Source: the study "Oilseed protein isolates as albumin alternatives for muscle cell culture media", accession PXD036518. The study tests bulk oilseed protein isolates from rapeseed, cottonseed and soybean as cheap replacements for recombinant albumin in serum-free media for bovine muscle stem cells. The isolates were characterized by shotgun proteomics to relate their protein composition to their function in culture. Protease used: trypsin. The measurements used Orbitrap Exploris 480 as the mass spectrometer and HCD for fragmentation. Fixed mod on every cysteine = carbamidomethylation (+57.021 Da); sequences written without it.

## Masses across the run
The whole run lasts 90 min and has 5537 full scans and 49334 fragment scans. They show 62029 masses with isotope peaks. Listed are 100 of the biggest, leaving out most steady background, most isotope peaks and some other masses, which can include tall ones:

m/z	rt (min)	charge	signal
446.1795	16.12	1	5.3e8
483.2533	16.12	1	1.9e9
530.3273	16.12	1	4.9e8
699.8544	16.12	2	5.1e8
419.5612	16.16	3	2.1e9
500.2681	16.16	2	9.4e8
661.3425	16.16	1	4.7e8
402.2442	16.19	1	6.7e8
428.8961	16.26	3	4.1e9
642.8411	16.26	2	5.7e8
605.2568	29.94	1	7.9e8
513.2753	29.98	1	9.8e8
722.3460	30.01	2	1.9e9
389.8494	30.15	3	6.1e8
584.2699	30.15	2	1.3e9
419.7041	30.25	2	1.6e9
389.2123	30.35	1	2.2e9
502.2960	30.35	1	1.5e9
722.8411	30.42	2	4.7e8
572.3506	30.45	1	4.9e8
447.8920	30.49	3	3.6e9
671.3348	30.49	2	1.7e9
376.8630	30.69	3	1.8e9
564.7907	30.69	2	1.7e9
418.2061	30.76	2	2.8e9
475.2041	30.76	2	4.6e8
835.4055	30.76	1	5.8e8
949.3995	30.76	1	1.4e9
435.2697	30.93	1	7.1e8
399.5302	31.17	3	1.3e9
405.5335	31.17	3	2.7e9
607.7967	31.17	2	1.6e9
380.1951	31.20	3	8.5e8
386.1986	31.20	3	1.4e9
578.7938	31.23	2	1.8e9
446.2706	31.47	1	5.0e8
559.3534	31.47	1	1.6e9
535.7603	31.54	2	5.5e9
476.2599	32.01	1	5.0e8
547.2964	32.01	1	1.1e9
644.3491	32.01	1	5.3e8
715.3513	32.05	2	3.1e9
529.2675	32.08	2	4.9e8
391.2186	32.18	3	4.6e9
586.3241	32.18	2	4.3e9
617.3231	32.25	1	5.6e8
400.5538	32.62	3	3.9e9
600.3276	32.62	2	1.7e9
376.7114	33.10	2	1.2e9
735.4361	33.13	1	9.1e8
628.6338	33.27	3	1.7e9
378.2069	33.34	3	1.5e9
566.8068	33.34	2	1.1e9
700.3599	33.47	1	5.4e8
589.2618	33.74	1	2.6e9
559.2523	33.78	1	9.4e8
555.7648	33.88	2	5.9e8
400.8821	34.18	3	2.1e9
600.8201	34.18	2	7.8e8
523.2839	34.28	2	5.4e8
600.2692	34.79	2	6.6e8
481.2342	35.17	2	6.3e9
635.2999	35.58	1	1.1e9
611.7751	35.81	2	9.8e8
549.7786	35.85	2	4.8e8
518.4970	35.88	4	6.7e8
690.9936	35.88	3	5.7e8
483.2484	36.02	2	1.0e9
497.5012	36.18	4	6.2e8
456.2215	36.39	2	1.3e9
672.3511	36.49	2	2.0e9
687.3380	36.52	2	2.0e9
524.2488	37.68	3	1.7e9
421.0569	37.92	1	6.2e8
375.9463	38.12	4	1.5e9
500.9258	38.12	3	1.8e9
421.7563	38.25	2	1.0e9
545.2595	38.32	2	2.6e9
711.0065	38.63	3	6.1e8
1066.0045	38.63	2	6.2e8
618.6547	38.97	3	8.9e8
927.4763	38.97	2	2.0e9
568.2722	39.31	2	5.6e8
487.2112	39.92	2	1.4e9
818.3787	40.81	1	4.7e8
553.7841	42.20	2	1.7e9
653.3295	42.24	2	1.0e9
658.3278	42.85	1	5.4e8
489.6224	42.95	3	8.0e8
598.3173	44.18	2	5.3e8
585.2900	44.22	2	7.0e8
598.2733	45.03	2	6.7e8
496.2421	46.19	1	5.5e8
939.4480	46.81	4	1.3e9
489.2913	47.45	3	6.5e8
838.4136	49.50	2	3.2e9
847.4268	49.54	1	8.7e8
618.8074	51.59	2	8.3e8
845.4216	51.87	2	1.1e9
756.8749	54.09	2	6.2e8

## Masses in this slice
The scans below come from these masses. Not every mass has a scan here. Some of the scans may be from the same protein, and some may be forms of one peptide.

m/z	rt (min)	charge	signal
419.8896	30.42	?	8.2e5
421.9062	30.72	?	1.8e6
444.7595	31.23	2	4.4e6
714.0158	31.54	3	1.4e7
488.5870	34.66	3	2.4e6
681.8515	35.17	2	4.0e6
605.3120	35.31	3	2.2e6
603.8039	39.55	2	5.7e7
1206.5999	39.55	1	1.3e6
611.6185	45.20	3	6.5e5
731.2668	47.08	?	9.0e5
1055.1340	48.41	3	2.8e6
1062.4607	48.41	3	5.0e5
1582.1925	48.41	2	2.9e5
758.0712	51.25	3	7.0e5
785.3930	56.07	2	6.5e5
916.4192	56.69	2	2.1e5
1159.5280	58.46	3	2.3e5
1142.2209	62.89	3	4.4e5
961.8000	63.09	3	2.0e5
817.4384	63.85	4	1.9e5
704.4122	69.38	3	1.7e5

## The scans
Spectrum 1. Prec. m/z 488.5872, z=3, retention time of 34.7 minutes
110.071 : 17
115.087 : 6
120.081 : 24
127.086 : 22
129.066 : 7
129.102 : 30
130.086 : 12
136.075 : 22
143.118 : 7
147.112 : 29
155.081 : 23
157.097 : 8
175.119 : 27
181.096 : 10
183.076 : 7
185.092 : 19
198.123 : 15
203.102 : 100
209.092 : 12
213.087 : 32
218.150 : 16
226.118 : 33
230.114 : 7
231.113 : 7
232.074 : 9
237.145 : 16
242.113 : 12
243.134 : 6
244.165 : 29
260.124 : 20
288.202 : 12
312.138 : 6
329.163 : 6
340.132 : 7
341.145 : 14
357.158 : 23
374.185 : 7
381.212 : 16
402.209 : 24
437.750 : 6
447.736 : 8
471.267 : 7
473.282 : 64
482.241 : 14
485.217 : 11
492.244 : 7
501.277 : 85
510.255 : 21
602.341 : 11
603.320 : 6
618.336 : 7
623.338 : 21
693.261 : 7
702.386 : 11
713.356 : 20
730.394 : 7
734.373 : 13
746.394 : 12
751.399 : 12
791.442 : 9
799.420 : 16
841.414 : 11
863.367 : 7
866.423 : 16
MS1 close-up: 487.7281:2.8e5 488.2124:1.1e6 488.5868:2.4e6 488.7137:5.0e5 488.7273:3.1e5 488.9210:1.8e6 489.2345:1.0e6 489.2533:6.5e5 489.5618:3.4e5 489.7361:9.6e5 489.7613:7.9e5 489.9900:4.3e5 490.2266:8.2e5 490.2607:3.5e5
Proposed peptide: TRGSVPDQLEYAK
Match confidence: near certain, 99%
Source protein: Oleosin (HID58_015078, A0ABQ8DJ08)
Annotation: {"129.10": "y1-H2O", "130.09": "y1-NH3", "136.08": "imm Y", "147.11": "y1", "218.15": "y2", "341.15": "PDQ internal", "381.21": "y3", "402.21": "b4", "473.28": "a5", "482.24": "y8²⁺", "492.24": "y4-H2O", "501.28": "b5", "510.26": "y4", "623.34": "y5", "713.36": "b7", "734.37": "y6-NH3", "751.40": "y6", "841.41": "b8", "866.42": "y7"}

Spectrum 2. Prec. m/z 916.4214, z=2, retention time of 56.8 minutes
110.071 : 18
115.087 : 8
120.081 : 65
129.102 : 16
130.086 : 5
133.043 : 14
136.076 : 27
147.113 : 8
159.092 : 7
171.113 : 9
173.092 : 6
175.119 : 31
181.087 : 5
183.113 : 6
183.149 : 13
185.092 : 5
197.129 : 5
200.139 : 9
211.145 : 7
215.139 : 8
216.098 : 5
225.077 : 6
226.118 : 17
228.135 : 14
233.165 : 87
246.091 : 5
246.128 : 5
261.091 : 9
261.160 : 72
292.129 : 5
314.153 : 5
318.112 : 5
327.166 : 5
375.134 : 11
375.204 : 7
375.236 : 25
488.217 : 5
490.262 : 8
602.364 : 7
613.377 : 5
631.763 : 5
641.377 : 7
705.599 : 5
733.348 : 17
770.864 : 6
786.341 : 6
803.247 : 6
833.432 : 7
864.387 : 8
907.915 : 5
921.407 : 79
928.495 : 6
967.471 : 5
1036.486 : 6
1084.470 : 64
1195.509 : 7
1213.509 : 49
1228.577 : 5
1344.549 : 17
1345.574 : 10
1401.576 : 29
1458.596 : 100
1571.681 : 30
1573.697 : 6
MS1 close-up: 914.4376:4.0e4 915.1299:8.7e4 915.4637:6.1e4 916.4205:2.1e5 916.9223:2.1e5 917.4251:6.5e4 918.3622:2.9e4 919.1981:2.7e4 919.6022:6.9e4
Proposed peptide: LFIGGMEYGMNEDSLR
Match confidence: near certain, 99%
Source protein: Exocyst subunit Exo70 family protein (DARMORV10_C07P44770.1, A0A816N162)
Annotation: {"120.08": "imm F", "136.08": "imm Y", "171.11": "IG internal", "175.12": "y1", "228.14": "IGG internal", "233.17": "a2", "246.09": "MN internal", "261.09": "ME internal", "261.16": "b2", "318.11": "GME internal", "375.13": "MNE internal", "375.20": "FIGG internal", "375.24": "y3", "490.26": "y4", "733.35": "y6", "786.34": "y14²⁺", "864.39": "y7", "907.92": "precursor-NH3²⁺", "921.41": "y8", "1084.47": "y9", "1213.51": "y10", "1344.55": "y11", "1401.58": "y12", "1458.60": "y13", "1571.68": "y14"}

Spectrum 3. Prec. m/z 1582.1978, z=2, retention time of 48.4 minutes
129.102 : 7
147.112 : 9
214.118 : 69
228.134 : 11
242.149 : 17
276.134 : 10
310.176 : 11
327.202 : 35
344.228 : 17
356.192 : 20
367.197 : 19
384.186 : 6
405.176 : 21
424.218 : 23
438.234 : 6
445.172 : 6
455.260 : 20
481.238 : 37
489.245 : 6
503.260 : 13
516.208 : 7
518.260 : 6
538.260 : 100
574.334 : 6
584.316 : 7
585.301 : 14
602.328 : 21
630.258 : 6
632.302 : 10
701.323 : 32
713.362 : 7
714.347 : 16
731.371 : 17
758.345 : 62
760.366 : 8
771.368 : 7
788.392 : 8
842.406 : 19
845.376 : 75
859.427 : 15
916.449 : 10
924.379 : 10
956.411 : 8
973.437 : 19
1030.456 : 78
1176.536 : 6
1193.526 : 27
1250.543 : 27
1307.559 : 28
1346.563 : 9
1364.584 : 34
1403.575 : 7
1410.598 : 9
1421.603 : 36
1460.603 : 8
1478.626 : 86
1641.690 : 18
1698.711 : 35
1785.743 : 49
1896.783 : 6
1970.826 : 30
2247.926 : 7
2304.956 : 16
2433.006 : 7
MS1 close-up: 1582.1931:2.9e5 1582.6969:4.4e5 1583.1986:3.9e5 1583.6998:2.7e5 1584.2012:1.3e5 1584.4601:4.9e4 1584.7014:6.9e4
Proposed peptide: VNIQFEGAGGGYGQSGYGGGGGYGQSGYGGGGYK
Match confidence: near certain, 98%
Source protein: Oleosin (HID58_015078, A0ABQ8DJ08)
Annotation: {"129.10": "y1-H2O", "147.11": "y1", "214.12": "b2", "228.13": "NI internal", "242.15": "IQ internal", "276.13": "QF internal", "310.18": "y2", "327.20": "b3", "356.19": "NIQ internal", "367.20": "y3", "405.18": "QFE internal", "424.22": "y4", "438.23": "b4-NH3", "455.26": "b4", "481.24": "y5", "503.26": "NIQF internal", "518.26": "IQFE internal", "538.26": "y6", "574.33": "a5", "584.32": "b5-H2O", "585.30": "b5-NH3", "602.33": "b5", "701.32": "y7", "713.36": "b6-H2O", "714.35": "b6-NH3", "731.37": "b6", "758.35": "y8", "771.37": "b7-NH3", "788.39": "b7", "842.41": "b8-NH3", "845.38": "y9", "859.43": "b8", "916.45": "b9", "956.41": "y10-NH3", "973.44": "y10", "1030.46": "y11", "1176.54": "b12-NH3", "1193.53": "y12", "1250.54": "y13", "1307.56": "y14", "1346.56": "y15-H2O", "1364.58": "y15", "1421.60": "y16", "1460.60": "y17-H2O", "1478.63": "y17", "1641.69": "y18", "1698.71": "y19", "1785.74": "y20", "2247.93": "y25", "2304.96": "y26", "2433.01": "y28"}

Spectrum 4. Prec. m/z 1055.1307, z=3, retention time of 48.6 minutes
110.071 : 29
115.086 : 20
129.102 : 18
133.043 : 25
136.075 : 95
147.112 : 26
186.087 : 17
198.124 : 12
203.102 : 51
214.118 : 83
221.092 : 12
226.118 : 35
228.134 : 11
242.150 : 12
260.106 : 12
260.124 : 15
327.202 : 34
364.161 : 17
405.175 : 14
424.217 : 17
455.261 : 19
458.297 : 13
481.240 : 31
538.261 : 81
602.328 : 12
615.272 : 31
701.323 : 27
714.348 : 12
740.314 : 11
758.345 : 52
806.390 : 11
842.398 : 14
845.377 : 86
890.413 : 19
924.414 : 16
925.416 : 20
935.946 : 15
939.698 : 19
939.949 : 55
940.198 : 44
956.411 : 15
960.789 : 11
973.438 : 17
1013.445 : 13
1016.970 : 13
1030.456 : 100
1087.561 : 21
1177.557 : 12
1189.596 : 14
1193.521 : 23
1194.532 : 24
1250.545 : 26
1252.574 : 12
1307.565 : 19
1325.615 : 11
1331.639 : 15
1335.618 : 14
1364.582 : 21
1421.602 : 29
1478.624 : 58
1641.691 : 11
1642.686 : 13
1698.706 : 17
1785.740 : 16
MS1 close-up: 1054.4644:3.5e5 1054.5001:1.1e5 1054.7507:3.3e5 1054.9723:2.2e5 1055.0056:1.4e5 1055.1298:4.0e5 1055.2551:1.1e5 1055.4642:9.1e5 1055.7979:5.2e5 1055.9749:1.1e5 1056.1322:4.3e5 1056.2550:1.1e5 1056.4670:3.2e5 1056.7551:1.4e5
The same neutral mass as scan 3, in a different charge state and at about the same time. Shared peaks include that scan's y13, y14, y15, y16, y17, y18, y19 and y20.
Proposed peptide: VNIQFEGAGGGYGQSGYGGGGGYGQSGYGGGGYK
Match confidence: near certain, 99%
Source protein: Oleosin (HID58_015078, A0ABQ8DJ08)
Annotation: {"129.10": "y1-H2O", "136.08": "imm Y", "147.11": "y1", "186.09": "GQ internal", "214.12": "b2", "221.09": "GY internal", "228.13": "NI internal", "242.15": "IQ internal", "327.20": "b3", "405.18": "QFE internal", "424.22": "y4", "455.26": "b4", "481.24": "y5", "538.26": "y6", "602.33": "b5", "701.32": "y7", "714.35": "b6-NH3", "758.35": "y8", "842.40": "b8-NH3", "845.38": "y9", "956.41": "y10-NH3", "973.44": "y10", "1030.46": "y11", "1193.52": "y12", "1194.53": "y12 iso1", "1250.55": "y13", "1307.57": "y14", "1364.58": "y15", "1421.60": "y16", "1478.62": "y17", "1641.69": "y18", "1642.69": "y18 iso1", "1698.71": "y19", "1785.74": "y20"}

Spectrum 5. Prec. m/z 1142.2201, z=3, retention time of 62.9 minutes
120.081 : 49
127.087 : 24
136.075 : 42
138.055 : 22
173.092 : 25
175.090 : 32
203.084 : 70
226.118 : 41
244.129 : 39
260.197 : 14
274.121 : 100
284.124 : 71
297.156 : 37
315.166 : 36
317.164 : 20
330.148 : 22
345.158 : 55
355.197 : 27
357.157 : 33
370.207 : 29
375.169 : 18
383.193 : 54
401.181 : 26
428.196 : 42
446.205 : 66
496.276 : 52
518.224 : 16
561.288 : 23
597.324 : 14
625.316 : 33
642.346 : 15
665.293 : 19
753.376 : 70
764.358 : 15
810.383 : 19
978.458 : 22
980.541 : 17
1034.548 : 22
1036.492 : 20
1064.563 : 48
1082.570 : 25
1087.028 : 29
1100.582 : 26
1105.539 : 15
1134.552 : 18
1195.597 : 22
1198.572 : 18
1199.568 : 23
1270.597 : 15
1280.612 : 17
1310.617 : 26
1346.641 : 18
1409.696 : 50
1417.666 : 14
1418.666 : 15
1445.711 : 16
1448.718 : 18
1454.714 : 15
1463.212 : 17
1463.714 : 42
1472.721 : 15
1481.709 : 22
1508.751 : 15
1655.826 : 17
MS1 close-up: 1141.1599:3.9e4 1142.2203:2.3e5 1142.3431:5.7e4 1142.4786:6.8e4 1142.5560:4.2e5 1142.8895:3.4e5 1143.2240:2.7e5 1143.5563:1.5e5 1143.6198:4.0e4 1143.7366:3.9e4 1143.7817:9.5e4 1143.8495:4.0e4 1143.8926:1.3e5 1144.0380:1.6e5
Proposed peptide: unidentified

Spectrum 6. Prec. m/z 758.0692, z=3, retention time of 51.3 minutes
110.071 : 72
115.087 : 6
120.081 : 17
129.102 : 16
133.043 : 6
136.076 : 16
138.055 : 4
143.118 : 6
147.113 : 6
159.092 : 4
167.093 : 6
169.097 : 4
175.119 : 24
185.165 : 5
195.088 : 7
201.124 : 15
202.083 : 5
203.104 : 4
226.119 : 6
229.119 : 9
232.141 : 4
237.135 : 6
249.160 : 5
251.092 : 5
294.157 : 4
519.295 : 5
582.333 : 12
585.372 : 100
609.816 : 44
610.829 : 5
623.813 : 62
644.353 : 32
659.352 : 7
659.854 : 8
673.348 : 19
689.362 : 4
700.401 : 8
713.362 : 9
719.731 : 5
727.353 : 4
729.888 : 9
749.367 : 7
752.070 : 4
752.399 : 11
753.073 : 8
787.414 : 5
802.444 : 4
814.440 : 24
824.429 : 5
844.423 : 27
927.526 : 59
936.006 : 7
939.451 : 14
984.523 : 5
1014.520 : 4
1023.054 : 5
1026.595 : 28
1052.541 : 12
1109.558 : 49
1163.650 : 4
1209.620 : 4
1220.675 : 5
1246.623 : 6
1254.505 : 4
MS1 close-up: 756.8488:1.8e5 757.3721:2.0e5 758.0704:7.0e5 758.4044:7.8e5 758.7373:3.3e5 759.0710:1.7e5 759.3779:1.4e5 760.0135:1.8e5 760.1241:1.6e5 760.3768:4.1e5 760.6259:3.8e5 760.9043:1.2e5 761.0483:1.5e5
Proposed peptide: DLVDRNPELGHVLNDPSILR
Match confidence: near certain, 99%
Source protein: Uncharacterized protein (HID58_074392, A0ABQ7YGS8)
Annotation: {"110.07": "imm H", "167.09": "GH-CO internal", "175.12": "y1", "195.09": "GH internal", "201.12": "a2", "229.12": "b2", "237.14": "HV internal", "294.16": "GHV internal", "582.33": "y10²⁺", "585.37": "y5", "623.81": "b11²⁺", "673.35": "b12²⁺", "700.40": "y6", "713.36": "b6", "719.73": "y19³⁺", "729.89": "b13²⁺", "752.07": "precursor-H2O³⁺", "752.40": "precursor-NH3³⁺", "814.44": "y7", "844.42": "b15²⁺", "927.53": "y8", "939.45": "b8", "1026.60": "y9", "1052.54": "b9", "1109.56": "b10", "1163.65": "y10", "1220.68": "y11", "1246.62": "b11"}

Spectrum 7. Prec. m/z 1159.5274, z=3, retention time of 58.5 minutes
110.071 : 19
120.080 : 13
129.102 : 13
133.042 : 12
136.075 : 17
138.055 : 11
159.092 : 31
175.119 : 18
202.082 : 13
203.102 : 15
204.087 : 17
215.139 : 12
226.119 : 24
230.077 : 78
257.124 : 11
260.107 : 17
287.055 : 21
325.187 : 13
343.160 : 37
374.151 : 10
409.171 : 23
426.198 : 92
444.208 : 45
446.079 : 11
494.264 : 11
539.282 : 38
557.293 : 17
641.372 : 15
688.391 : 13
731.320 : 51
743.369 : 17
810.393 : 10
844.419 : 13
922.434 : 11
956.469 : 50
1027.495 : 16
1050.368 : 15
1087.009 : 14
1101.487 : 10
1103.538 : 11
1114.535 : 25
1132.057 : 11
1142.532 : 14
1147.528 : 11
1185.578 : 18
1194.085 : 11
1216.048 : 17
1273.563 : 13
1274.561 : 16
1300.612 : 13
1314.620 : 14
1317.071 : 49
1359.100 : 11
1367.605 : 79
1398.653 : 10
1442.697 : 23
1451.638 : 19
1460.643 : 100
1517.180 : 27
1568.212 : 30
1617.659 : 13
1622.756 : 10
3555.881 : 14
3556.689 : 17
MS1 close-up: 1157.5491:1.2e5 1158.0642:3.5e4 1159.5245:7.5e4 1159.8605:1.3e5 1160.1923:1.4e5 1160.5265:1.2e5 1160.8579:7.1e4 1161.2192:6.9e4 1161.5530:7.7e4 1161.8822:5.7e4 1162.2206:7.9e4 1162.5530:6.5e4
Proposed peptide: DNLTLWTSDMQDDAADEIKEASAPKPTEEQQ
Match confidence: near certain, 99%
Source protein: hypothetical protein (DARMORV10_C06P30570.1, A0A816QDI8)
Annotation: {"159.09": "imm W", "202.08": "a2", "215.14": "LT internal", "230.08": "b2", "257.12": "y2-H2O", "260.11": "MQ internal", "343.16": "b3", "426.20": "b4-H2O", "444.21": "b4", "539.28": "b5-H2O", "557.29": "b5", "731.32": "y6", "743.37": "b6", "844.42": "b7", "956.47": "y8", "1027.50": "y9", "1114.54": "y10", "1185.58": "y11", "1216.05": "y22²⁺", "1273.56": "y23²⁺", "1314.62": "y12", "1317.07": "y24²⁺", "1359.10": "y25-NH3²⁺", "1367.61": "y25²⁺", "1451.64": "y26-H2O²⁺", "1460.64": "y26²⁺", "1517.18": "y27²⁺"}

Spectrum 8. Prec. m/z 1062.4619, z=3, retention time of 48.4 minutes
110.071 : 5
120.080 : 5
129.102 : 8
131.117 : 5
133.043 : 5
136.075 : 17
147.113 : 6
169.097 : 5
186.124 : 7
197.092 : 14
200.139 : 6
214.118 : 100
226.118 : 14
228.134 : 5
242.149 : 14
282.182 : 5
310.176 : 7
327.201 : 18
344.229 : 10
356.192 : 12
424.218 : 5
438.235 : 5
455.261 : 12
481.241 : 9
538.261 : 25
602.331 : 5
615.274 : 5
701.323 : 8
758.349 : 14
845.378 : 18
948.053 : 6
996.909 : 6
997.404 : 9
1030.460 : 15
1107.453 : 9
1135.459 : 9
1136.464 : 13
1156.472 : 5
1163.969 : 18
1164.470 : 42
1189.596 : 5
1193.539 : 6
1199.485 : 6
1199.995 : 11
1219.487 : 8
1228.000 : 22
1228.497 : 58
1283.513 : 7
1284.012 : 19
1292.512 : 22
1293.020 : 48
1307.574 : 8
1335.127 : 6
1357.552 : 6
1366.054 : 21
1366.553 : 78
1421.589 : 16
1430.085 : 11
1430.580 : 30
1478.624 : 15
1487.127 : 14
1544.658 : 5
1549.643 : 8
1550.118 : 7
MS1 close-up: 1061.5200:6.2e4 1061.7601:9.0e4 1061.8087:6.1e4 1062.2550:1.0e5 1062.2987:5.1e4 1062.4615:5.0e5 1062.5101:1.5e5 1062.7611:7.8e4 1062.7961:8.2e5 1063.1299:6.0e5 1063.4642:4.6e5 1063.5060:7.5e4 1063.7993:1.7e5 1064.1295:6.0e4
Proposed peptide: no reliable match

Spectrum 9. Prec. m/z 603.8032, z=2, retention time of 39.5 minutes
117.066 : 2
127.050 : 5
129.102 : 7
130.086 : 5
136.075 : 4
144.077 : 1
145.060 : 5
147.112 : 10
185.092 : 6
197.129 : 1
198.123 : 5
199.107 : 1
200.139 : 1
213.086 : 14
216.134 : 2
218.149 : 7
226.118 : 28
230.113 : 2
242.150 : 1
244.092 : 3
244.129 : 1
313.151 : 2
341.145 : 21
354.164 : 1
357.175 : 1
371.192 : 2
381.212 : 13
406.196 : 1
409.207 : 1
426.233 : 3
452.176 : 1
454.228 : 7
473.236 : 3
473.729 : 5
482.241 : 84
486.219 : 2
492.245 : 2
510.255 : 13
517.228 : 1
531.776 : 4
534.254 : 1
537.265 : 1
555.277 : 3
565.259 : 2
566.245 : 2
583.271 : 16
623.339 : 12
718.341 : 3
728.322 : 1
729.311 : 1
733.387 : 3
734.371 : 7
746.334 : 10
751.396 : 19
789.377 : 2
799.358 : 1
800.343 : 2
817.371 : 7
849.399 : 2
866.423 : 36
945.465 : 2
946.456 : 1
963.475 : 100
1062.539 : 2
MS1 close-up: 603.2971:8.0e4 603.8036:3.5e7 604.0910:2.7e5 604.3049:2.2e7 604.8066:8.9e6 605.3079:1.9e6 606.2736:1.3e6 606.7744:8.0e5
Relative to scan 1, this peptide measures about 257.15 Da lighter. Recurring here: that scan's y1, y2, y3, y4, y5, y6, y7 and y8²⁺. Moved by the same mass: that scan's b4 to 145.06 (b2 here), b5 to 244.13 (b3 here).
Proposed peptide: GSVPDQLEYAK
Match confidence: near certain, 99%
Source protein: Oleosin (HID58_015078, A0ABQ8DJ08)
Annotation: {"117.07": "a2", "127.05": "b2-H2O", "129.10": "y1-H2O", "130.09": "y1-NH3", "136.08": "imm Y", "145.06": "b2", "147.11": "y1", "185.09": "PD-CO internal", "197.13": "VP internal", "200.14": "y2-H2O", "213.09": "PD internal", "216.13": "a3", "218.15": "y2", "226.12": "b3-H2O", "242.15": "QL internal", "244.09": "DQ internal", "244.13": "b3", "341.15": "PDQ internal", "357.18": "DQL internal", "371.19": "QLE internal", "381.21": "y3", "406.20": "LEY internal", "454.23": "PDQL internal", "473.24": "y8-H2O²⁺", "473.73": "y8-NH3²⁺", "482.24": "y8²⁺", "486.22": "DQLE internal", "492.25": "y4-H2O", "510.26": "y4", "531.78": "y9²⁺", "534.25": "QLEY internal", "583.27": "PDQLE internal", "623.34": "y5", "733.39": "y6-H2O", "734.37": "y6-NH3", "746.33": "PDQLEY internal", "751.40": "y6", "849.40": "y7-NH3", "866.42": "y7", "945.47": "y8-H2O", "946.46": "y8-NH3", "963.48": "y8", "1062.54": "y9"}

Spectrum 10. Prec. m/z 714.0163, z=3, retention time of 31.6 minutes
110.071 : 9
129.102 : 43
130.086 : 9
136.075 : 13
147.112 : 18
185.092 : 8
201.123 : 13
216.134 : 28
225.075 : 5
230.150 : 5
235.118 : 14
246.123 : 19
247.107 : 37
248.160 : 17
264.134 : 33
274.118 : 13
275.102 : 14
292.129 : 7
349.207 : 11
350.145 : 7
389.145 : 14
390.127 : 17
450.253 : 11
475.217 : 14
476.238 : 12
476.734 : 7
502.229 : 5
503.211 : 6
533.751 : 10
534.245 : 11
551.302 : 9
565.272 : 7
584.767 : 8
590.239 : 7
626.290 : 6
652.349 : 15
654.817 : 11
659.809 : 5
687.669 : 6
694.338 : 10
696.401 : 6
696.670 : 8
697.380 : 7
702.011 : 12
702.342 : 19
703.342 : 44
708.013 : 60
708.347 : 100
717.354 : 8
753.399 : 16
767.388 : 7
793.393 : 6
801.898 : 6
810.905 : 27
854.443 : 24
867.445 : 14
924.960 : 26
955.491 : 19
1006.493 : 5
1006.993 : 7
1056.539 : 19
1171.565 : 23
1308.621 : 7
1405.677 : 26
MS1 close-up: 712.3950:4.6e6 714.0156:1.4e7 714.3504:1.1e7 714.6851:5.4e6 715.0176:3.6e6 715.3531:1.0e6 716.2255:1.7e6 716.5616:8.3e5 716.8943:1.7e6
Proposed peptide: QYDISKPHDTTTTTTTTTK
Match confidence: near certain, 99%
Source protein: Oleosin (HID58_015078, A0ABQ8DJ08)
Annotation: {"110.07": "imm H", "129.10": "y1-H2O", "130.09": "y1-NH3", "136.08": "imm Y", "147.11": "y1", "201.12": "IS internal", "216.13": "SK internal", "230.15": "y2-H2O", "235.12": "PH internal", "248.16": "y2", "264.13": "a2", "274.12": "b2-H2O", "275.10": "b2-NH3", "292.13": "b2", "349.21": "y3", "350.15": "PHD internal", "389.15": "b3-H2O", "390.13": "b3-NH3", "450.25": "y4", "476.24": "b8-H2O²⁺", "502.23": "b4-H2O", "503.21": "b4-NH3", "533.75": "b9-H2O²⁺", "534.25": "b9-NH3²⁺", "551.30": "y5", "584.77": "b10-NH3²⁺", "590.24": "b5-NH3", "652.35": "y6", "654.82": "y12²⁺", "703.34": "y13²⁺", "708.01": "precursor-H2O³⁺", "708.35": "precursor-NH3³⁺", "717.35": "b6-H2O", "753.40": "y7", "767.39": "y14²⁺", "801.90": "y15-H2O²⁺", "810.91": "y15²⁺", "854.44": "y8", "867.45": "y16²⁺", "924.96": "y17²⁺", "955.49": "y9", "1006.49": "y18²⁺", "1006.99": "y18²⁺ iso1", "1056.54": "y10", "1171.57": "y11", "1308.62": "y12", "1405.68": "y13"}

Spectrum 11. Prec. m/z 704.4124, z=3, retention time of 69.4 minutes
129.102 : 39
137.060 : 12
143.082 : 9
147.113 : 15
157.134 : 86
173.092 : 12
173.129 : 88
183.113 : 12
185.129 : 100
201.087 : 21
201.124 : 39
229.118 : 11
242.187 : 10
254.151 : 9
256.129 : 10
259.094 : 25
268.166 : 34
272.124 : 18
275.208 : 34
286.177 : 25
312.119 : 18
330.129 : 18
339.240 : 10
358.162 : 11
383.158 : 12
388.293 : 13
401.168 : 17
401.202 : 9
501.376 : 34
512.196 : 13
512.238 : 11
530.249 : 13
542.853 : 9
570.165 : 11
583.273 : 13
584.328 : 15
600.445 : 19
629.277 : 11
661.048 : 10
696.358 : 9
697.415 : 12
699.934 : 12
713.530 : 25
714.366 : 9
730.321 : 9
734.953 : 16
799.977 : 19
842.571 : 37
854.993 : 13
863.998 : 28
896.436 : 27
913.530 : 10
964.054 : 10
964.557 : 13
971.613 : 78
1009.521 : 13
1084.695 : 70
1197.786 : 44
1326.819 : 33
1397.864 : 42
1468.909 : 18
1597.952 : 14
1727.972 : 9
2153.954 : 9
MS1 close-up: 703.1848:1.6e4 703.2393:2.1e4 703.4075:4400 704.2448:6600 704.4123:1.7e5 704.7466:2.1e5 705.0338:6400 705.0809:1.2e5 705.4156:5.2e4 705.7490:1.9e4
Proposed peptide: IATVEEAAELIEELVLLKK
Match confidence: near certain, 99%
Source protein: Acyl carrier protein, chloroplastic (ACL1.A3, P32887)
Annotation: {"129.10": "y1-H2O", "143.08": "AA internal", "147.11": "y1", "157.13": "a2", "173.09": "AT internal", "173.13": "TV-CO internal", "183.11": "TV-H2O internal", "185.13": "b2", "201.09": "EA internal", "201.12": "TV internal", "229.12": "VE internal", "242.19": "LK internal", "259.09": "EE internal", "268.17": "b3-H2O", "272.12": "EAA internal", "275.21": "y2", "286.18": "b3", "312.12": "EEA-H2O internal", "330.13": "EEA internal", "358.16": "VEE internal", "388.29": "y3", "401.17": "EEAA internal", "401.20": "ATVE internal", "501.38": "y4", "542.85": "y9²⁺", "600.45": "y5", "696.36": "b7-H2O", "713.53": "y6", "714.37": "b7", "734.95": "y13²⁺", "842.57": "y7", "854.99": "y15-H2O²⁺", "864.00": "y15²⁺", "896.44": "b9-H2O", "913.53": "y16²⁺", "964.05": "y17²⁺", "964.56": "y17²⁺ iso1", "971.61": "y8", "1009.52": "b10-H2O", "1084.70": "y9", "1197.79": "y10", "1326.82": "y11", "1397.86": "y12", "1468.91": "y13", "1597.95": "y14"}

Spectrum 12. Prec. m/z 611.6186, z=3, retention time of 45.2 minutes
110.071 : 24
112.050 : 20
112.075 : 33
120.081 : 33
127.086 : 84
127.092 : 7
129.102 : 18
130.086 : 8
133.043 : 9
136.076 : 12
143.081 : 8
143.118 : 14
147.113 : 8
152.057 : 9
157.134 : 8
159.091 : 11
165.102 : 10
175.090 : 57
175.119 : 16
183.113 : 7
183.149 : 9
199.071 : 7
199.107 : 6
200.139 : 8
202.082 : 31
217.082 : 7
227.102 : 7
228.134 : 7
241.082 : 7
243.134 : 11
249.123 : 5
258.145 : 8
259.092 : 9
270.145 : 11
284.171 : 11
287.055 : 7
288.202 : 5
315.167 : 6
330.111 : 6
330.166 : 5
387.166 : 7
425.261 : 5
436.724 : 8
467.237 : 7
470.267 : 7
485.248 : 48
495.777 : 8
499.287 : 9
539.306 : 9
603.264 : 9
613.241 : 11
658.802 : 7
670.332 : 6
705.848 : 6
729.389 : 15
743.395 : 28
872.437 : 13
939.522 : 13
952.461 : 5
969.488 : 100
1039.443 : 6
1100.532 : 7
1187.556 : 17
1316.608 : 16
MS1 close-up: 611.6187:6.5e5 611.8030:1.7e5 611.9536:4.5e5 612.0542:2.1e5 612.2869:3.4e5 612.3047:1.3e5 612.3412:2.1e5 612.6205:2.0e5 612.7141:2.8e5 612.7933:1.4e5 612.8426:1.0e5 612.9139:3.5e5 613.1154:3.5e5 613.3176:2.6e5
Proposed peptide: AMSNIESMPEGFNHLR
Match confidence: near certain, 99%
Source protein: Uncharacterized protein (HID58_074392, A0ABQ7YGS8)
Annotation: {"110.07": "imm H", "120.08": "imm F", "175.09": "a2", "175.12": "y1", "199.07": "ES-H2O internal", "199.11": "PE-CO internal", "200.14": "NI-CO internal", "202.08": "SN internal", "217.08": "ES internal", "227.10": "PE internal", "228.13": "NI internal", "243.13": "IE internal", "288.20": "y2", "315.17": "SNI internal", "330.17": "IES internal", "425.26": "y3", "436.72": "y7²⁺", "485.25": "y8²⁺", "539.31": "y4", "658.80": "y11²⁺", "743.40": "y6", "872.44": "y7", "952.46": "y8-NH3", "969.49": "y8", "1100.53": "y9", "1187.56": "y10", "1316.61": "y11"}

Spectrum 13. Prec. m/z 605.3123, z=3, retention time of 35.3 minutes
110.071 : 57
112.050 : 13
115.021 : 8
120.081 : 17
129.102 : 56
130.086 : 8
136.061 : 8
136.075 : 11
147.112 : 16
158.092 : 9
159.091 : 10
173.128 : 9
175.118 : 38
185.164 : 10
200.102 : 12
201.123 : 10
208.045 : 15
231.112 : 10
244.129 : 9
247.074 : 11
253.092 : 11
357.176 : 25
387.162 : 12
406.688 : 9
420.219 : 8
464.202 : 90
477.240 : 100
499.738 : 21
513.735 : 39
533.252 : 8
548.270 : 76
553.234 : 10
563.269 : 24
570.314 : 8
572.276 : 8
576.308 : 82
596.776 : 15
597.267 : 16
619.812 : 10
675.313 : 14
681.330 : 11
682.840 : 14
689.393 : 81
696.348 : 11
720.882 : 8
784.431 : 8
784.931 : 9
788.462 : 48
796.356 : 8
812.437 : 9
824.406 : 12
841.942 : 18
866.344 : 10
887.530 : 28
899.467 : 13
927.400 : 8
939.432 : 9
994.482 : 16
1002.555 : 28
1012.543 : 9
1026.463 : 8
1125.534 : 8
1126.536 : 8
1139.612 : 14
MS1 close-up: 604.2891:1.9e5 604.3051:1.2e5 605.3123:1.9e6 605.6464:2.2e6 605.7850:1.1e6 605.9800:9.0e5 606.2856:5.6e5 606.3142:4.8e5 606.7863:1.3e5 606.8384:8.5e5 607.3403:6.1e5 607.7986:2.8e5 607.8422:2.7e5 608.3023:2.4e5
Proposed peptide: MDKSNVHDVVLVGGSTR
Match confidence: near certain, 99%
Source protein: BnaA01g30490D protein (BnaA01g30490D, A0A078IKL8)
Annotation: {"110.07": "imm H", "158.09": "y1-NH3", "175.12": "y1", "244.13": "DK internal", "247.07": "b2", "253.09": "HD internal", "406.69": "b7²⁺", "420.22": "y4", "464.20": "b8²⁺", "477.24": "y5", "513.74": "b9²⁺", "563.27": "b10²⁺", "570.31": "y11²⁺", "576.31": "y6", "619.81": "b11²⁺", "675.31": "b6", "689.39": "y7", "784.43": "y15²⁺", "784.93": "y15²⁺ iso1", "788.46": "y8", "841.94": "y16²⁺", "887.53": "y9", "927.40": "b8", "1002.56": "y10", "1026.46": "b9", "1125.53": "b10", "1126.54": "b10 iso1", "1139.61": "y11"}
Likely also present: DRDQYGMIGR (2+), giving b3 387.16, y6 696.35, y7 824.41, b7 866.34, y8 939.43

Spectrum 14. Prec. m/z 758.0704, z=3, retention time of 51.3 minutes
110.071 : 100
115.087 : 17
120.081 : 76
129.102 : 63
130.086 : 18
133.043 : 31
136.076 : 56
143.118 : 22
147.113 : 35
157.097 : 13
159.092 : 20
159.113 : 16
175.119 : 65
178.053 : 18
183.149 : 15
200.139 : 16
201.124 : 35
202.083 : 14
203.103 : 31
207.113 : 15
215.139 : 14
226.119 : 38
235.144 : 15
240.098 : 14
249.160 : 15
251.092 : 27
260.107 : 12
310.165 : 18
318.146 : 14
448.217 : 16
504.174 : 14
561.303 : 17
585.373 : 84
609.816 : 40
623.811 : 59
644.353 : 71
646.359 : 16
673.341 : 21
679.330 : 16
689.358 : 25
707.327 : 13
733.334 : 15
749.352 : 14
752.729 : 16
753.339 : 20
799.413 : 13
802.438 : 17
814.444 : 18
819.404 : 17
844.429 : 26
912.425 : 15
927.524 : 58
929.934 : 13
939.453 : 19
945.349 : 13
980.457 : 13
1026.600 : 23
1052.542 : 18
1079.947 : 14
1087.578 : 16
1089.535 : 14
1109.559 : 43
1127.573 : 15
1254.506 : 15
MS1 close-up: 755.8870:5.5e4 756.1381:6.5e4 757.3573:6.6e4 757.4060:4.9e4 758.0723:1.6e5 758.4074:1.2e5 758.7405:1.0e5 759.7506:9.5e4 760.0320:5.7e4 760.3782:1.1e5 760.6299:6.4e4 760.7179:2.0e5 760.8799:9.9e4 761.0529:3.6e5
The same precursor as scan 6 and at about the same time. The peaks in common include scan 6's b11²⁺, b12²⁺, b15²⁺, y1, y5, y7, y8 and y9.
Proposed peptide: DLVDRNPELGHVLNDPSILR
Match confidence: very likely, 90%
Source protein: Uncharacterized protein (HID58_074392, A0ABQ7YGS8)
Annotation: {"110.07": "imm H", "175.12": "y1", "201.12": "a2", "585.37": "y5", "623.81": "b11²⁺", "673.34": "b12²⁺", "814.44": "y7", "844.43": "b15²⁺", "927.52": "y8", "939.45": "b8", "1026.60": "y9", "1052.54": "b9", "1109.56": "b10"}

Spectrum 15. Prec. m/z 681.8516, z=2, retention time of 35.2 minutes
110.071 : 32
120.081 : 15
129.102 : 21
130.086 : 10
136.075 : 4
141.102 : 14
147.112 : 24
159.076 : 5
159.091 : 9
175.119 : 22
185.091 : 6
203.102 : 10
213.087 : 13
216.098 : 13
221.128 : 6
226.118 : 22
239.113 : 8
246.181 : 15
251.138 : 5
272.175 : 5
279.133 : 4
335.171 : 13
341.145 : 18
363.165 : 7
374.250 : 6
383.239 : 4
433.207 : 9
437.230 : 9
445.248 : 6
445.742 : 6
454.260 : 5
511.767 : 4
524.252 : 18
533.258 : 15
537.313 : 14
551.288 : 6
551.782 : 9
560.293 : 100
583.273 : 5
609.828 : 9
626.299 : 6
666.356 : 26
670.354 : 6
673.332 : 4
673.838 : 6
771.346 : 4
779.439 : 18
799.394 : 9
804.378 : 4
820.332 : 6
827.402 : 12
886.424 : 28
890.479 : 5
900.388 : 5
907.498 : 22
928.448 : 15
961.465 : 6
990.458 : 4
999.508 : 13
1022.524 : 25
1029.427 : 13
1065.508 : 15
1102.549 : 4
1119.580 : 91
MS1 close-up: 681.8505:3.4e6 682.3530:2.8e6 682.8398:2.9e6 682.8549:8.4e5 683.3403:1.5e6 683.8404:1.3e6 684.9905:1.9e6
Against scan 9, this peptide measures about 156.10 Da heavier. Moved by the same mass: scan 9's y2 to 374.25 (y3 here), y3 to 537.31 (y4 here), y4 to 666.36 (y5 here), y5 to 779.44 (y6 here), y6 to 907.50 (y7 here).
Proposed peptide: GSVPDQLEYAKR
Match confidence: near certain, 99%
Source protein: Oleosin (HID58_015078, A0ABQ8DJ08)
Annotation: {"136.08": "imm Y", "175.12": "y1", "185.09": "PD-CO internal", "213.09": "PD internal", "226.12": "b3-H2O", "341.15": "PDQ internal", "374.25": "y3", "445.25": "y7-H2O²⁺", "445.74": "y7-NH3²⁺", "511.77": "y8²⁺", "537.31": "y4", "551.29": "y9-H2O²⁺", "551.78": "y9-NH3²⁺", "560.29": "y9²⁺", "583.27": "PDQLE internal", "609.83": "y10²⁺", "666.36": "y5", "779.44": "y6", "890.48": "y7-NH3", "907.50": "y7", "1022.52": "y8", "1102.55": "y9-NH3", "1119.58": "y9"}
Likely also present: LWHTHEWEVK (2+), giving y1 147.11, y2 246.18, b3 437.23, b6 804.38, y6 827.40, y7 928.45, b7 990.46, y8 1065.51

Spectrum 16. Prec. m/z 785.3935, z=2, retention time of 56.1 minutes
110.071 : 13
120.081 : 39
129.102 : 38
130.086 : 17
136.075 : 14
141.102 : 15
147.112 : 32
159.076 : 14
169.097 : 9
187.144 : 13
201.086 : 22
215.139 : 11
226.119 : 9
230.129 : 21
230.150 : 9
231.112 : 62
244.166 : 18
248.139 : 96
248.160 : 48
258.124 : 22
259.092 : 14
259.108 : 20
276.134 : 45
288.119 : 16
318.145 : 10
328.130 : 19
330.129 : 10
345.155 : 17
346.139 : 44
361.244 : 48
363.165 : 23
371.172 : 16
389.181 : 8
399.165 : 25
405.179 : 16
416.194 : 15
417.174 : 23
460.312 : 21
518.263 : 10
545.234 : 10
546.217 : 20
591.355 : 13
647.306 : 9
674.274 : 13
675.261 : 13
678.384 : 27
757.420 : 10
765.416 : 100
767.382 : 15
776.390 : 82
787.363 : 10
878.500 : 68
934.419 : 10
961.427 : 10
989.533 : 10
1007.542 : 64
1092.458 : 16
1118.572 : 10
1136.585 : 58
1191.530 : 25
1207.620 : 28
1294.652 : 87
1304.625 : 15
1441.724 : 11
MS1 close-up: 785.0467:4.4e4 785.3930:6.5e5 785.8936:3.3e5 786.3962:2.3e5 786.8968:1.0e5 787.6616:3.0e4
Proposed peptide: QFSAEEISSMVLTK
Match confidence: near certain, 99%
Source protein: BnaA01g30490D protein (BnaA01g30490D, A0A078IKL8)
Annotation: {"120.08": "imm F", "129.10": "y1-H2O", "130.09": "y1-NH3", "147.11": "y1", "159.08": "SA internal", "187.14": "LT-CO internal", "201.09": "AE internal", "215.14": "LT internal", "230.15": "y2-H2O", "248.14": "a2", "248.16": "y2", "258.12": "b2-H2O", "259.09": "EE internal", "259.11": "b2-NH3", "276.13": "b2", "288.12": "SAE internal", "318.15": "SMV internal", "330.13": "AEE internal", "345.16": "b3-H2O", "346.14": "b3-NH3", "361.24": "y3", "363.17": "b3", "405.18": "SSMV internal", "416.19": "b4-H2O", "417.17": "b4-NH3", "460.31": "y4", "545.23": "b5-H2O", "546.22": "b5-NH3", "591.36": "y5", "674.27": "b6-H2O", "675.26": "b6-NH3", "678.38": "y6", "765.42": "y7", "776.39": "precursor-H2O²⁺", "787.36": "b7-H2O", "878.50": "y8", "961.43": "b9-H2O", "989.53": "y9-H2O", "1007.54": "y9", "1092.46": "b10-H2O", "1118.57": "y10-H2O", "1136.59": "y10", "1191.53": "b11-H2O", "1207.62": "y11", "1294.65": "y12", "1304.63": "b12-H2O", "1441.72": "y13"}

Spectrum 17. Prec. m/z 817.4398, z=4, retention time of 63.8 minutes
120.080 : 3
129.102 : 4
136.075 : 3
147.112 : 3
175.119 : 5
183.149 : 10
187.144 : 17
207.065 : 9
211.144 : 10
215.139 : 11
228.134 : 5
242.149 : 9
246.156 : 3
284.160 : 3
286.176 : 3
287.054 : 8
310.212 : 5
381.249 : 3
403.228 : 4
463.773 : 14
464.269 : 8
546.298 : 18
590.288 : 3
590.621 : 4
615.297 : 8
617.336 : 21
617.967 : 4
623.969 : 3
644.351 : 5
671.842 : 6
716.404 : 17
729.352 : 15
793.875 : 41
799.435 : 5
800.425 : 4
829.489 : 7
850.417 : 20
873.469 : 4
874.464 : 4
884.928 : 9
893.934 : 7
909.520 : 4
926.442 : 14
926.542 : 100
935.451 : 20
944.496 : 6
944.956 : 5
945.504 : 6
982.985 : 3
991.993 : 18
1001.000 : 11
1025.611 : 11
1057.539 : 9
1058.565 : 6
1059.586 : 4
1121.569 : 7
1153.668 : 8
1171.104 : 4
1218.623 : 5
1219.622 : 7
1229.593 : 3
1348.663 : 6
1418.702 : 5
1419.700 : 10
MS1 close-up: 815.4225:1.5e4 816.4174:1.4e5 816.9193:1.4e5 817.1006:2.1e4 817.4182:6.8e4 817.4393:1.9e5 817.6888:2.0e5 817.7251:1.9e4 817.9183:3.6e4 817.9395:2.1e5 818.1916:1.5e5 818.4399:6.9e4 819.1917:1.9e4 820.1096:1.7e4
Proposed peptide: GGIVHPHTSVEDLDELSTLLQVPLVAGTVNR
Match confidence: near certain, 99%
Source protein: Eukaryotic translation initiation factor 6 (EIF6, A0ABQ8DGI3)
Annotation: {"175.12": "y1", "183.15": "PL-CO internal", "187.14": "TL-CO internal", "211.14": "PL internal", "215.14": "TL internal", "228.13": "b3", "242.15": "LQ internal", "310.21": "VPL internal", "381.25": "PLVA internal", "463.77": "y9²⁺", "546.30": "y5", "615.30": "b12²⁺", "617.34": "y6", "671.84": "b13²⁺", "716.40": "y7", "729.35": "b14²⁺", "793.88": "b15²⁺", "829.49": "y8", "850.42": "b16²⁺", "884.93": "b17-H2O²⁺", "893.93": "b17²⁺", "909.52": "y9-NH3", "926.54": "y9", "935.45": "b18-H2O²⁺", "991.99": "b19-H2O²⁺", "1001.00": "b19²⁺", "1025.61": "y10", "1057.54": "b20²⁺", "1121.57": "b21²⁺", "1153.67": "y11", "1171.10": "b22²⁺", "1219.62": "b23²⁺", "1229.59": "b12"}

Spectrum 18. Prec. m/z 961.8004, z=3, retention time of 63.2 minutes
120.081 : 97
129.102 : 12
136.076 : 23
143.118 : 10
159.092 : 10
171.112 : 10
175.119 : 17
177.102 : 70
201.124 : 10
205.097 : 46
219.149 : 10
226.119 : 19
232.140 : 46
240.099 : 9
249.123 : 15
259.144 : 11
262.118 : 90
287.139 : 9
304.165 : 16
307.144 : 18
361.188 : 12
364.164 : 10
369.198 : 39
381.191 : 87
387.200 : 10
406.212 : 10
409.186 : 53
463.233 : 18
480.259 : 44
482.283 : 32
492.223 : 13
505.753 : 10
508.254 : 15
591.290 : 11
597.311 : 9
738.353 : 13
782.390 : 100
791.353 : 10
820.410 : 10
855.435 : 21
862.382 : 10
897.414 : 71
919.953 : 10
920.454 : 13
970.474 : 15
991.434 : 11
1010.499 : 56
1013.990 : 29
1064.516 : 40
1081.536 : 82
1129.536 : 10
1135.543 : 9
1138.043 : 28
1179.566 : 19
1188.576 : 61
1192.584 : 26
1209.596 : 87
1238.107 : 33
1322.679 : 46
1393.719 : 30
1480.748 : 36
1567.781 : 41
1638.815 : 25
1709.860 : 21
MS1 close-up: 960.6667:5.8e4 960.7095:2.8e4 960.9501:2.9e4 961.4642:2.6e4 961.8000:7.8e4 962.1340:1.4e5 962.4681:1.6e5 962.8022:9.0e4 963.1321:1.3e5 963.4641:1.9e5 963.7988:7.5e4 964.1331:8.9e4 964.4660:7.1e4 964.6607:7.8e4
Proposed peptide: GFGFVTFTSTEAASSAIQALDGQDLHGR
Match confidence: near certain, 99%
Source protein: Exocyst subunit Exo70 family protein (DARMORV10_C07P44770.1, A0A816N162)
Annotation: {"120.08": "imm F", "175.12": "y1", "177.10": "a2", "201.12": "VT internal", "205.10": "b2", "232.14": "y2", "249.12": "TF internal", "262.12": "b3", "304.17": "GFV internal", "369.20": "y3", "381.19": "a4", "409.19": "b4", "480.26": "a5", "482.28": "y4", "505.75": "y9²⁺", "508.25": "b5", "591.29": "b6-H2O", "597.31": "y5", "738.35": "b7-H2O", "782.39": "y7", "855.44": "y17²⁺", "897.41": "y8", "919.95": "y18²⁺", "920.45": "y18²⁺ iso1", "970.47": "y19²⁺", "1010.50": "y9", "1013.99": "y20²⁺", "1064.52": "y21²⁺", "1081.54": "y10", "1129.54": "y22-NH3²⁺", "1138.04": "y22²⁺", "1179.57": "y23-H2O²⁺", "1188.58": "y23²⁺", "1209.60": "y11", "1238.11": "y24²⁺", "1322.68": "y12", "1393.72": "y13", "1480.75": "y14", "1567.78": "y15", "1638.82": "y16", "1709.86": "y17"}

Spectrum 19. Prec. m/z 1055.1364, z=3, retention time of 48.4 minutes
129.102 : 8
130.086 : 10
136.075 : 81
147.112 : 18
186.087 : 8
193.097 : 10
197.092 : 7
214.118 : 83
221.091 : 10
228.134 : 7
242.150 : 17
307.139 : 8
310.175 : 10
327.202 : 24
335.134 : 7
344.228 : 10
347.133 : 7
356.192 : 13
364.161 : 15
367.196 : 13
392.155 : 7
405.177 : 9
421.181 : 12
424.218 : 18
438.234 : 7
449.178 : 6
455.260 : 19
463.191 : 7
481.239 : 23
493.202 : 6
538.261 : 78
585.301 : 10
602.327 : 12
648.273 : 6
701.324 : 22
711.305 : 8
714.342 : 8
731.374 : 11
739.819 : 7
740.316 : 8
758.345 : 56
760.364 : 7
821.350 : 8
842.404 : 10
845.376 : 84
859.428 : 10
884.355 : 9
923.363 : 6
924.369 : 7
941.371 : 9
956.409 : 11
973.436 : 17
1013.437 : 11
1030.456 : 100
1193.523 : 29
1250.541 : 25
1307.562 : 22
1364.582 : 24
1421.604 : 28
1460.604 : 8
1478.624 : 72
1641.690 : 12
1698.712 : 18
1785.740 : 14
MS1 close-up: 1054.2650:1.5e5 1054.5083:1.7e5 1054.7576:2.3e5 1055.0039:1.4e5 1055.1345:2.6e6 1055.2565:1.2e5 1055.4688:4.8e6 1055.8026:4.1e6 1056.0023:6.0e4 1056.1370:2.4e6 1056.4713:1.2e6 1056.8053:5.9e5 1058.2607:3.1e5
The same neutral mass as scan 3, in a different charge state and at about the same time. Shared peaks include scan 3's y13, y14, y15, y16, y17, y18, y19 and y20.
Proposed peptide: VNIQFEGAGGGYGQSGYGGGGGYGQSGYGGGGYK
Match confidence: very likely, 90%
Source protein: Oleosin (HID58_015078, A0ABQ8DJ08)
Annotation: {"129.10": "y1-H2O", "130.09": "y1-NH3", "136.08": "imm Y", "147.11": "y1", "186.09": "GQ internal", "193.10": "GY-CO internal", "197.09": "b2-NH3", "214.12": "b2", "221.09": "GY internal", "228.13": "NI internal", "242.15": "IQ internal", "310.18": "y2", "327.20": "b3", "335.13": "GGGY internal", "356.19": "NIQ internal", "367.20": "y3", "405.18": "QFE internal", "424.22": "y4", "438.23": "b4-NH3", "455.26": "b4", "481.24": "y5", "538.26": "y6", "585.30": "b5-NH3", "602.33": "b5", "701.32": "y7", "711.31": "y16²⁺", "714.34": "b6-NH3", "731.37": "b6", "739.82": "y17²⁺", "740.32": "y17²⁺ iso1", "758.35": "y8", "821.35": "y18²⁺", "842.40": "b8-NH3", "845.38": "y9", "859.43": "b8", "956.41": "y10-NH3", "973.44": "y10", "1013.44": "y11-NH3", "1030.46": "y11", "1193.52": "y12", "1250.54": "y13", "1307.56": "y14", "1364.58": "y15", "1421.60": "y16", "1460.60": "y17-H2O", "1478.62": "y17", "1641.69": "y18", "1698.71": "y19", "1785.74": "y20"}

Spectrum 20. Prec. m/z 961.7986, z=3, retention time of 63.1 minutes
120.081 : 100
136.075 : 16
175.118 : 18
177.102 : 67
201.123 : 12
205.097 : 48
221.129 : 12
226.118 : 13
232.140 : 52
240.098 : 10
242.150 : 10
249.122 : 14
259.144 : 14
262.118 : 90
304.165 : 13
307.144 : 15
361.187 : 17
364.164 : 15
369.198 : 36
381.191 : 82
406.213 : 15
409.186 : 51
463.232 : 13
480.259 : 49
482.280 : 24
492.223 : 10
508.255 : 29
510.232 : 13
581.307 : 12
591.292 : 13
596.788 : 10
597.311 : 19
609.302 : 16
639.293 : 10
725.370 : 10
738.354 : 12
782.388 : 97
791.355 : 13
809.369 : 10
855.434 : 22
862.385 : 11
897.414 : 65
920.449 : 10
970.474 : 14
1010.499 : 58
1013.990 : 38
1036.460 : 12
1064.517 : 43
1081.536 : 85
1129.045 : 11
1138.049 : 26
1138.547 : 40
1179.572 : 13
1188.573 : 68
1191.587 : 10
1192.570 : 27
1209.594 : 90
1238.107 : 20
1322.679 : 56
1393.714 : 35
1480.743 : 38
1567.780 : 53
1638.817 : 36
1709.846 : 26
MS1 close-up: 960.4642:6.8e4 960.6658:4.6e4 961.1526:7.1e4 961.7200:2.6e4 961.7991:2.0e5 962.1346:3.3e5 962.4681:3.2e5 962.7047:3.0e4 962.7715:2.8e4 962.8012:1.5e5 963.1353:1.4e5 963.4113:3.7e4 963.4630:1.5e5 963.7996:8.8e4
The same precursor as scan 18 and at about the same time. Shared peaks include scan 18's y17, y17²⁺, y19²⁺, y20²⁺, y21²⁺, y22²⁺, y23²⁺ and y24²⁺.
Proposed peptide: GFGFVTFTSTEAASSAIQALDGQDLHGR
Match confidence: near certain, 99%
Source protein: Exocyst subunit Exo70 family protein (DARMORV10_C07P44770.1, A0A816N162)
Annotation: {"120.08": "imm F", "175.12": "y1", "177.10": "a2", "201.12": "VT internal", "205.10": "b2", "221.13": "TF-CO internal", "232.14": "y2", "242.15": "IQ internal", "249.12": "TF internal", "262.12": "b3", "304.17": "GFV internal", "369.20": "y3", "381.19": "a4", "409.19": "b4", "480.26": "a5", "482.28": "y4", "508.26": "b5", "581.31": "a6", "591.29": "b6-H2O", "596.79": "y11-NH3²⁺", "597.31": "y5", "609.30": "b6", "725.37": "y6", "738.35": "b7-H2O", "782.39": "y7", "855.43": "y17²⁺", "897.41": "y8", "970.47": "y19²⁺", "1010.50": "y9", "1013.99": "y20²⁺", "1064.52": "y21²⁺", "1081.54": "y10", "1129.05": "y22-H2O²⁺", "1138.05": "y22²⁺", "1138.55": "y22²⁺ iso1", "1179.57": "y23-H2O²⁺", "1188.57": "y23²⁺", "1191.59": "y11-H2O", "1192.57": "y11-NH3", "1209.59": "y11", "1238.11": "y24²⁺", "1322.68": "y12", "1393.71": "y13", "1480.74": "y14", "1567.78": "y15", "1638.82": "y16", "1709.85": "y17"}

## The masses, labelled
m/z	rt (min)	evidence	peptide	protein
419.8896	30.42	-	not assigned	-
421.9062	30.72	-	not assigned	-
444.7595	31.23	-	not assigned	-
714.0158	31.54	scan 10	QYDISKPHDTTTTTTTTTK	Oleosin (A0ABQ8DJ08)
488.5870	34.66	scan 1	TRGSVPDQLEYAK	Oleosin (A0ABQ8DJ08)
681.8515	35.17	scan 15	GSVPDQLEYAKR	Oleosin (A0ABQ8DJ08)
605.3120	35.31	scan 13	MDKSNVHDVVLVGGSTR	BnaA01g30490D protein (A0A078IKL8)
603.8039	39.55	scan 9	GSVPDQLEYAK	Oleosin (A0ABQ8DJ08)
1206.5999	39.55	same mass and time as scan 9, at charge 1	GSVPDQLEYAK	Oleosin (A0ABQ8DJ08)
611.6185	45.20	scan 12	AMSNIESMPEGFNHLR	Uncharacterized protein (A0ABQ7YGS8)
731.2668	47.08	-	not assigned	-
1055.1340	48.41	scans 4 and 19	VNIQFEGAGGGYGQSGYGGGGGYGQSGYGGGGYK	Oleosin (A0ABQ8DJ08)
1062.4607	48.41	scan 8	not assigned	-
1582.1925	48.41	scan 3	VNIQFEGAGGGYGQSGYGGGGGYGQSGYGGGGYK	Oleosin (A0ABQ8DJ08)
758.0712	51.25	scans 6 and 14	DLVDRNPELGHVLNDPSILR	Uncharacterized protein (A0ABQ7YGS8)
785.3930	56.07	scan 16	QFSAEEISSMVLTK	BnaA01g30490D protein (A0A078IKL8)
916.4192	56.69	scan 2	LFIGGMEYGMNEDSLR	Exocyst subunit Exo70 family protein (A0A816N162)
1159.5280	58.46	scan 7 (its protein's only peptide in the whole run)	DNLTLWTSDMQDDAADEIKEASAPKPTEEQQ	hypothetical protein (A0A816QDI8) (rests on one peptide)
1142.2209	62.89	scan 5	not assigned	-
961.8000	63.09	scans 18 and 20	GFGFVTFTSTEAASSAIQALDGQDLHGR	Exocyst subunit Exo70 family protein (A0A816N162)
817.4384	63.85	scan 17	GGIVHPHTSVEDLDELSTLLQVPLVAGTVNR	EIF6
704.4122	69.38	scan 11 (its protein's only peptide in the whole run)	IATVEEAAELIEELVLLKK	ACL1.A3 (rests on one peptide)

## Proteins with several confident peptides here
- Scans 1, 3, 4, 9, 10, 15 and 19: 5 peptides of Oleosin (HID58_015078, A0ABQ8DJ08). These scans cover residues 25-58, 151-164 and 193-211 of its 220 residues.
- Scans 2, 18 and 20: 2 peptides of Exocyst subunit Exo70 family protein (DARMORV10_C07P44770.1, A0A816N162). These scans cover residues 682-697 and 722-749 of its 952 residues.
- Scans 6, 12 and 14: 2 peptides of Uncharacterized protein (HID58_074392, A0ABQ7YGS8). These scans cover residues 201-220 and 242-257 of its 819 residues.
- Scans 13 and 16: 2 peptides of BnaA01g30490D protein (BnaA01g30490D, A0A078IKL8). These scans cover residues 117-130 and 332-348 of its 650 residues.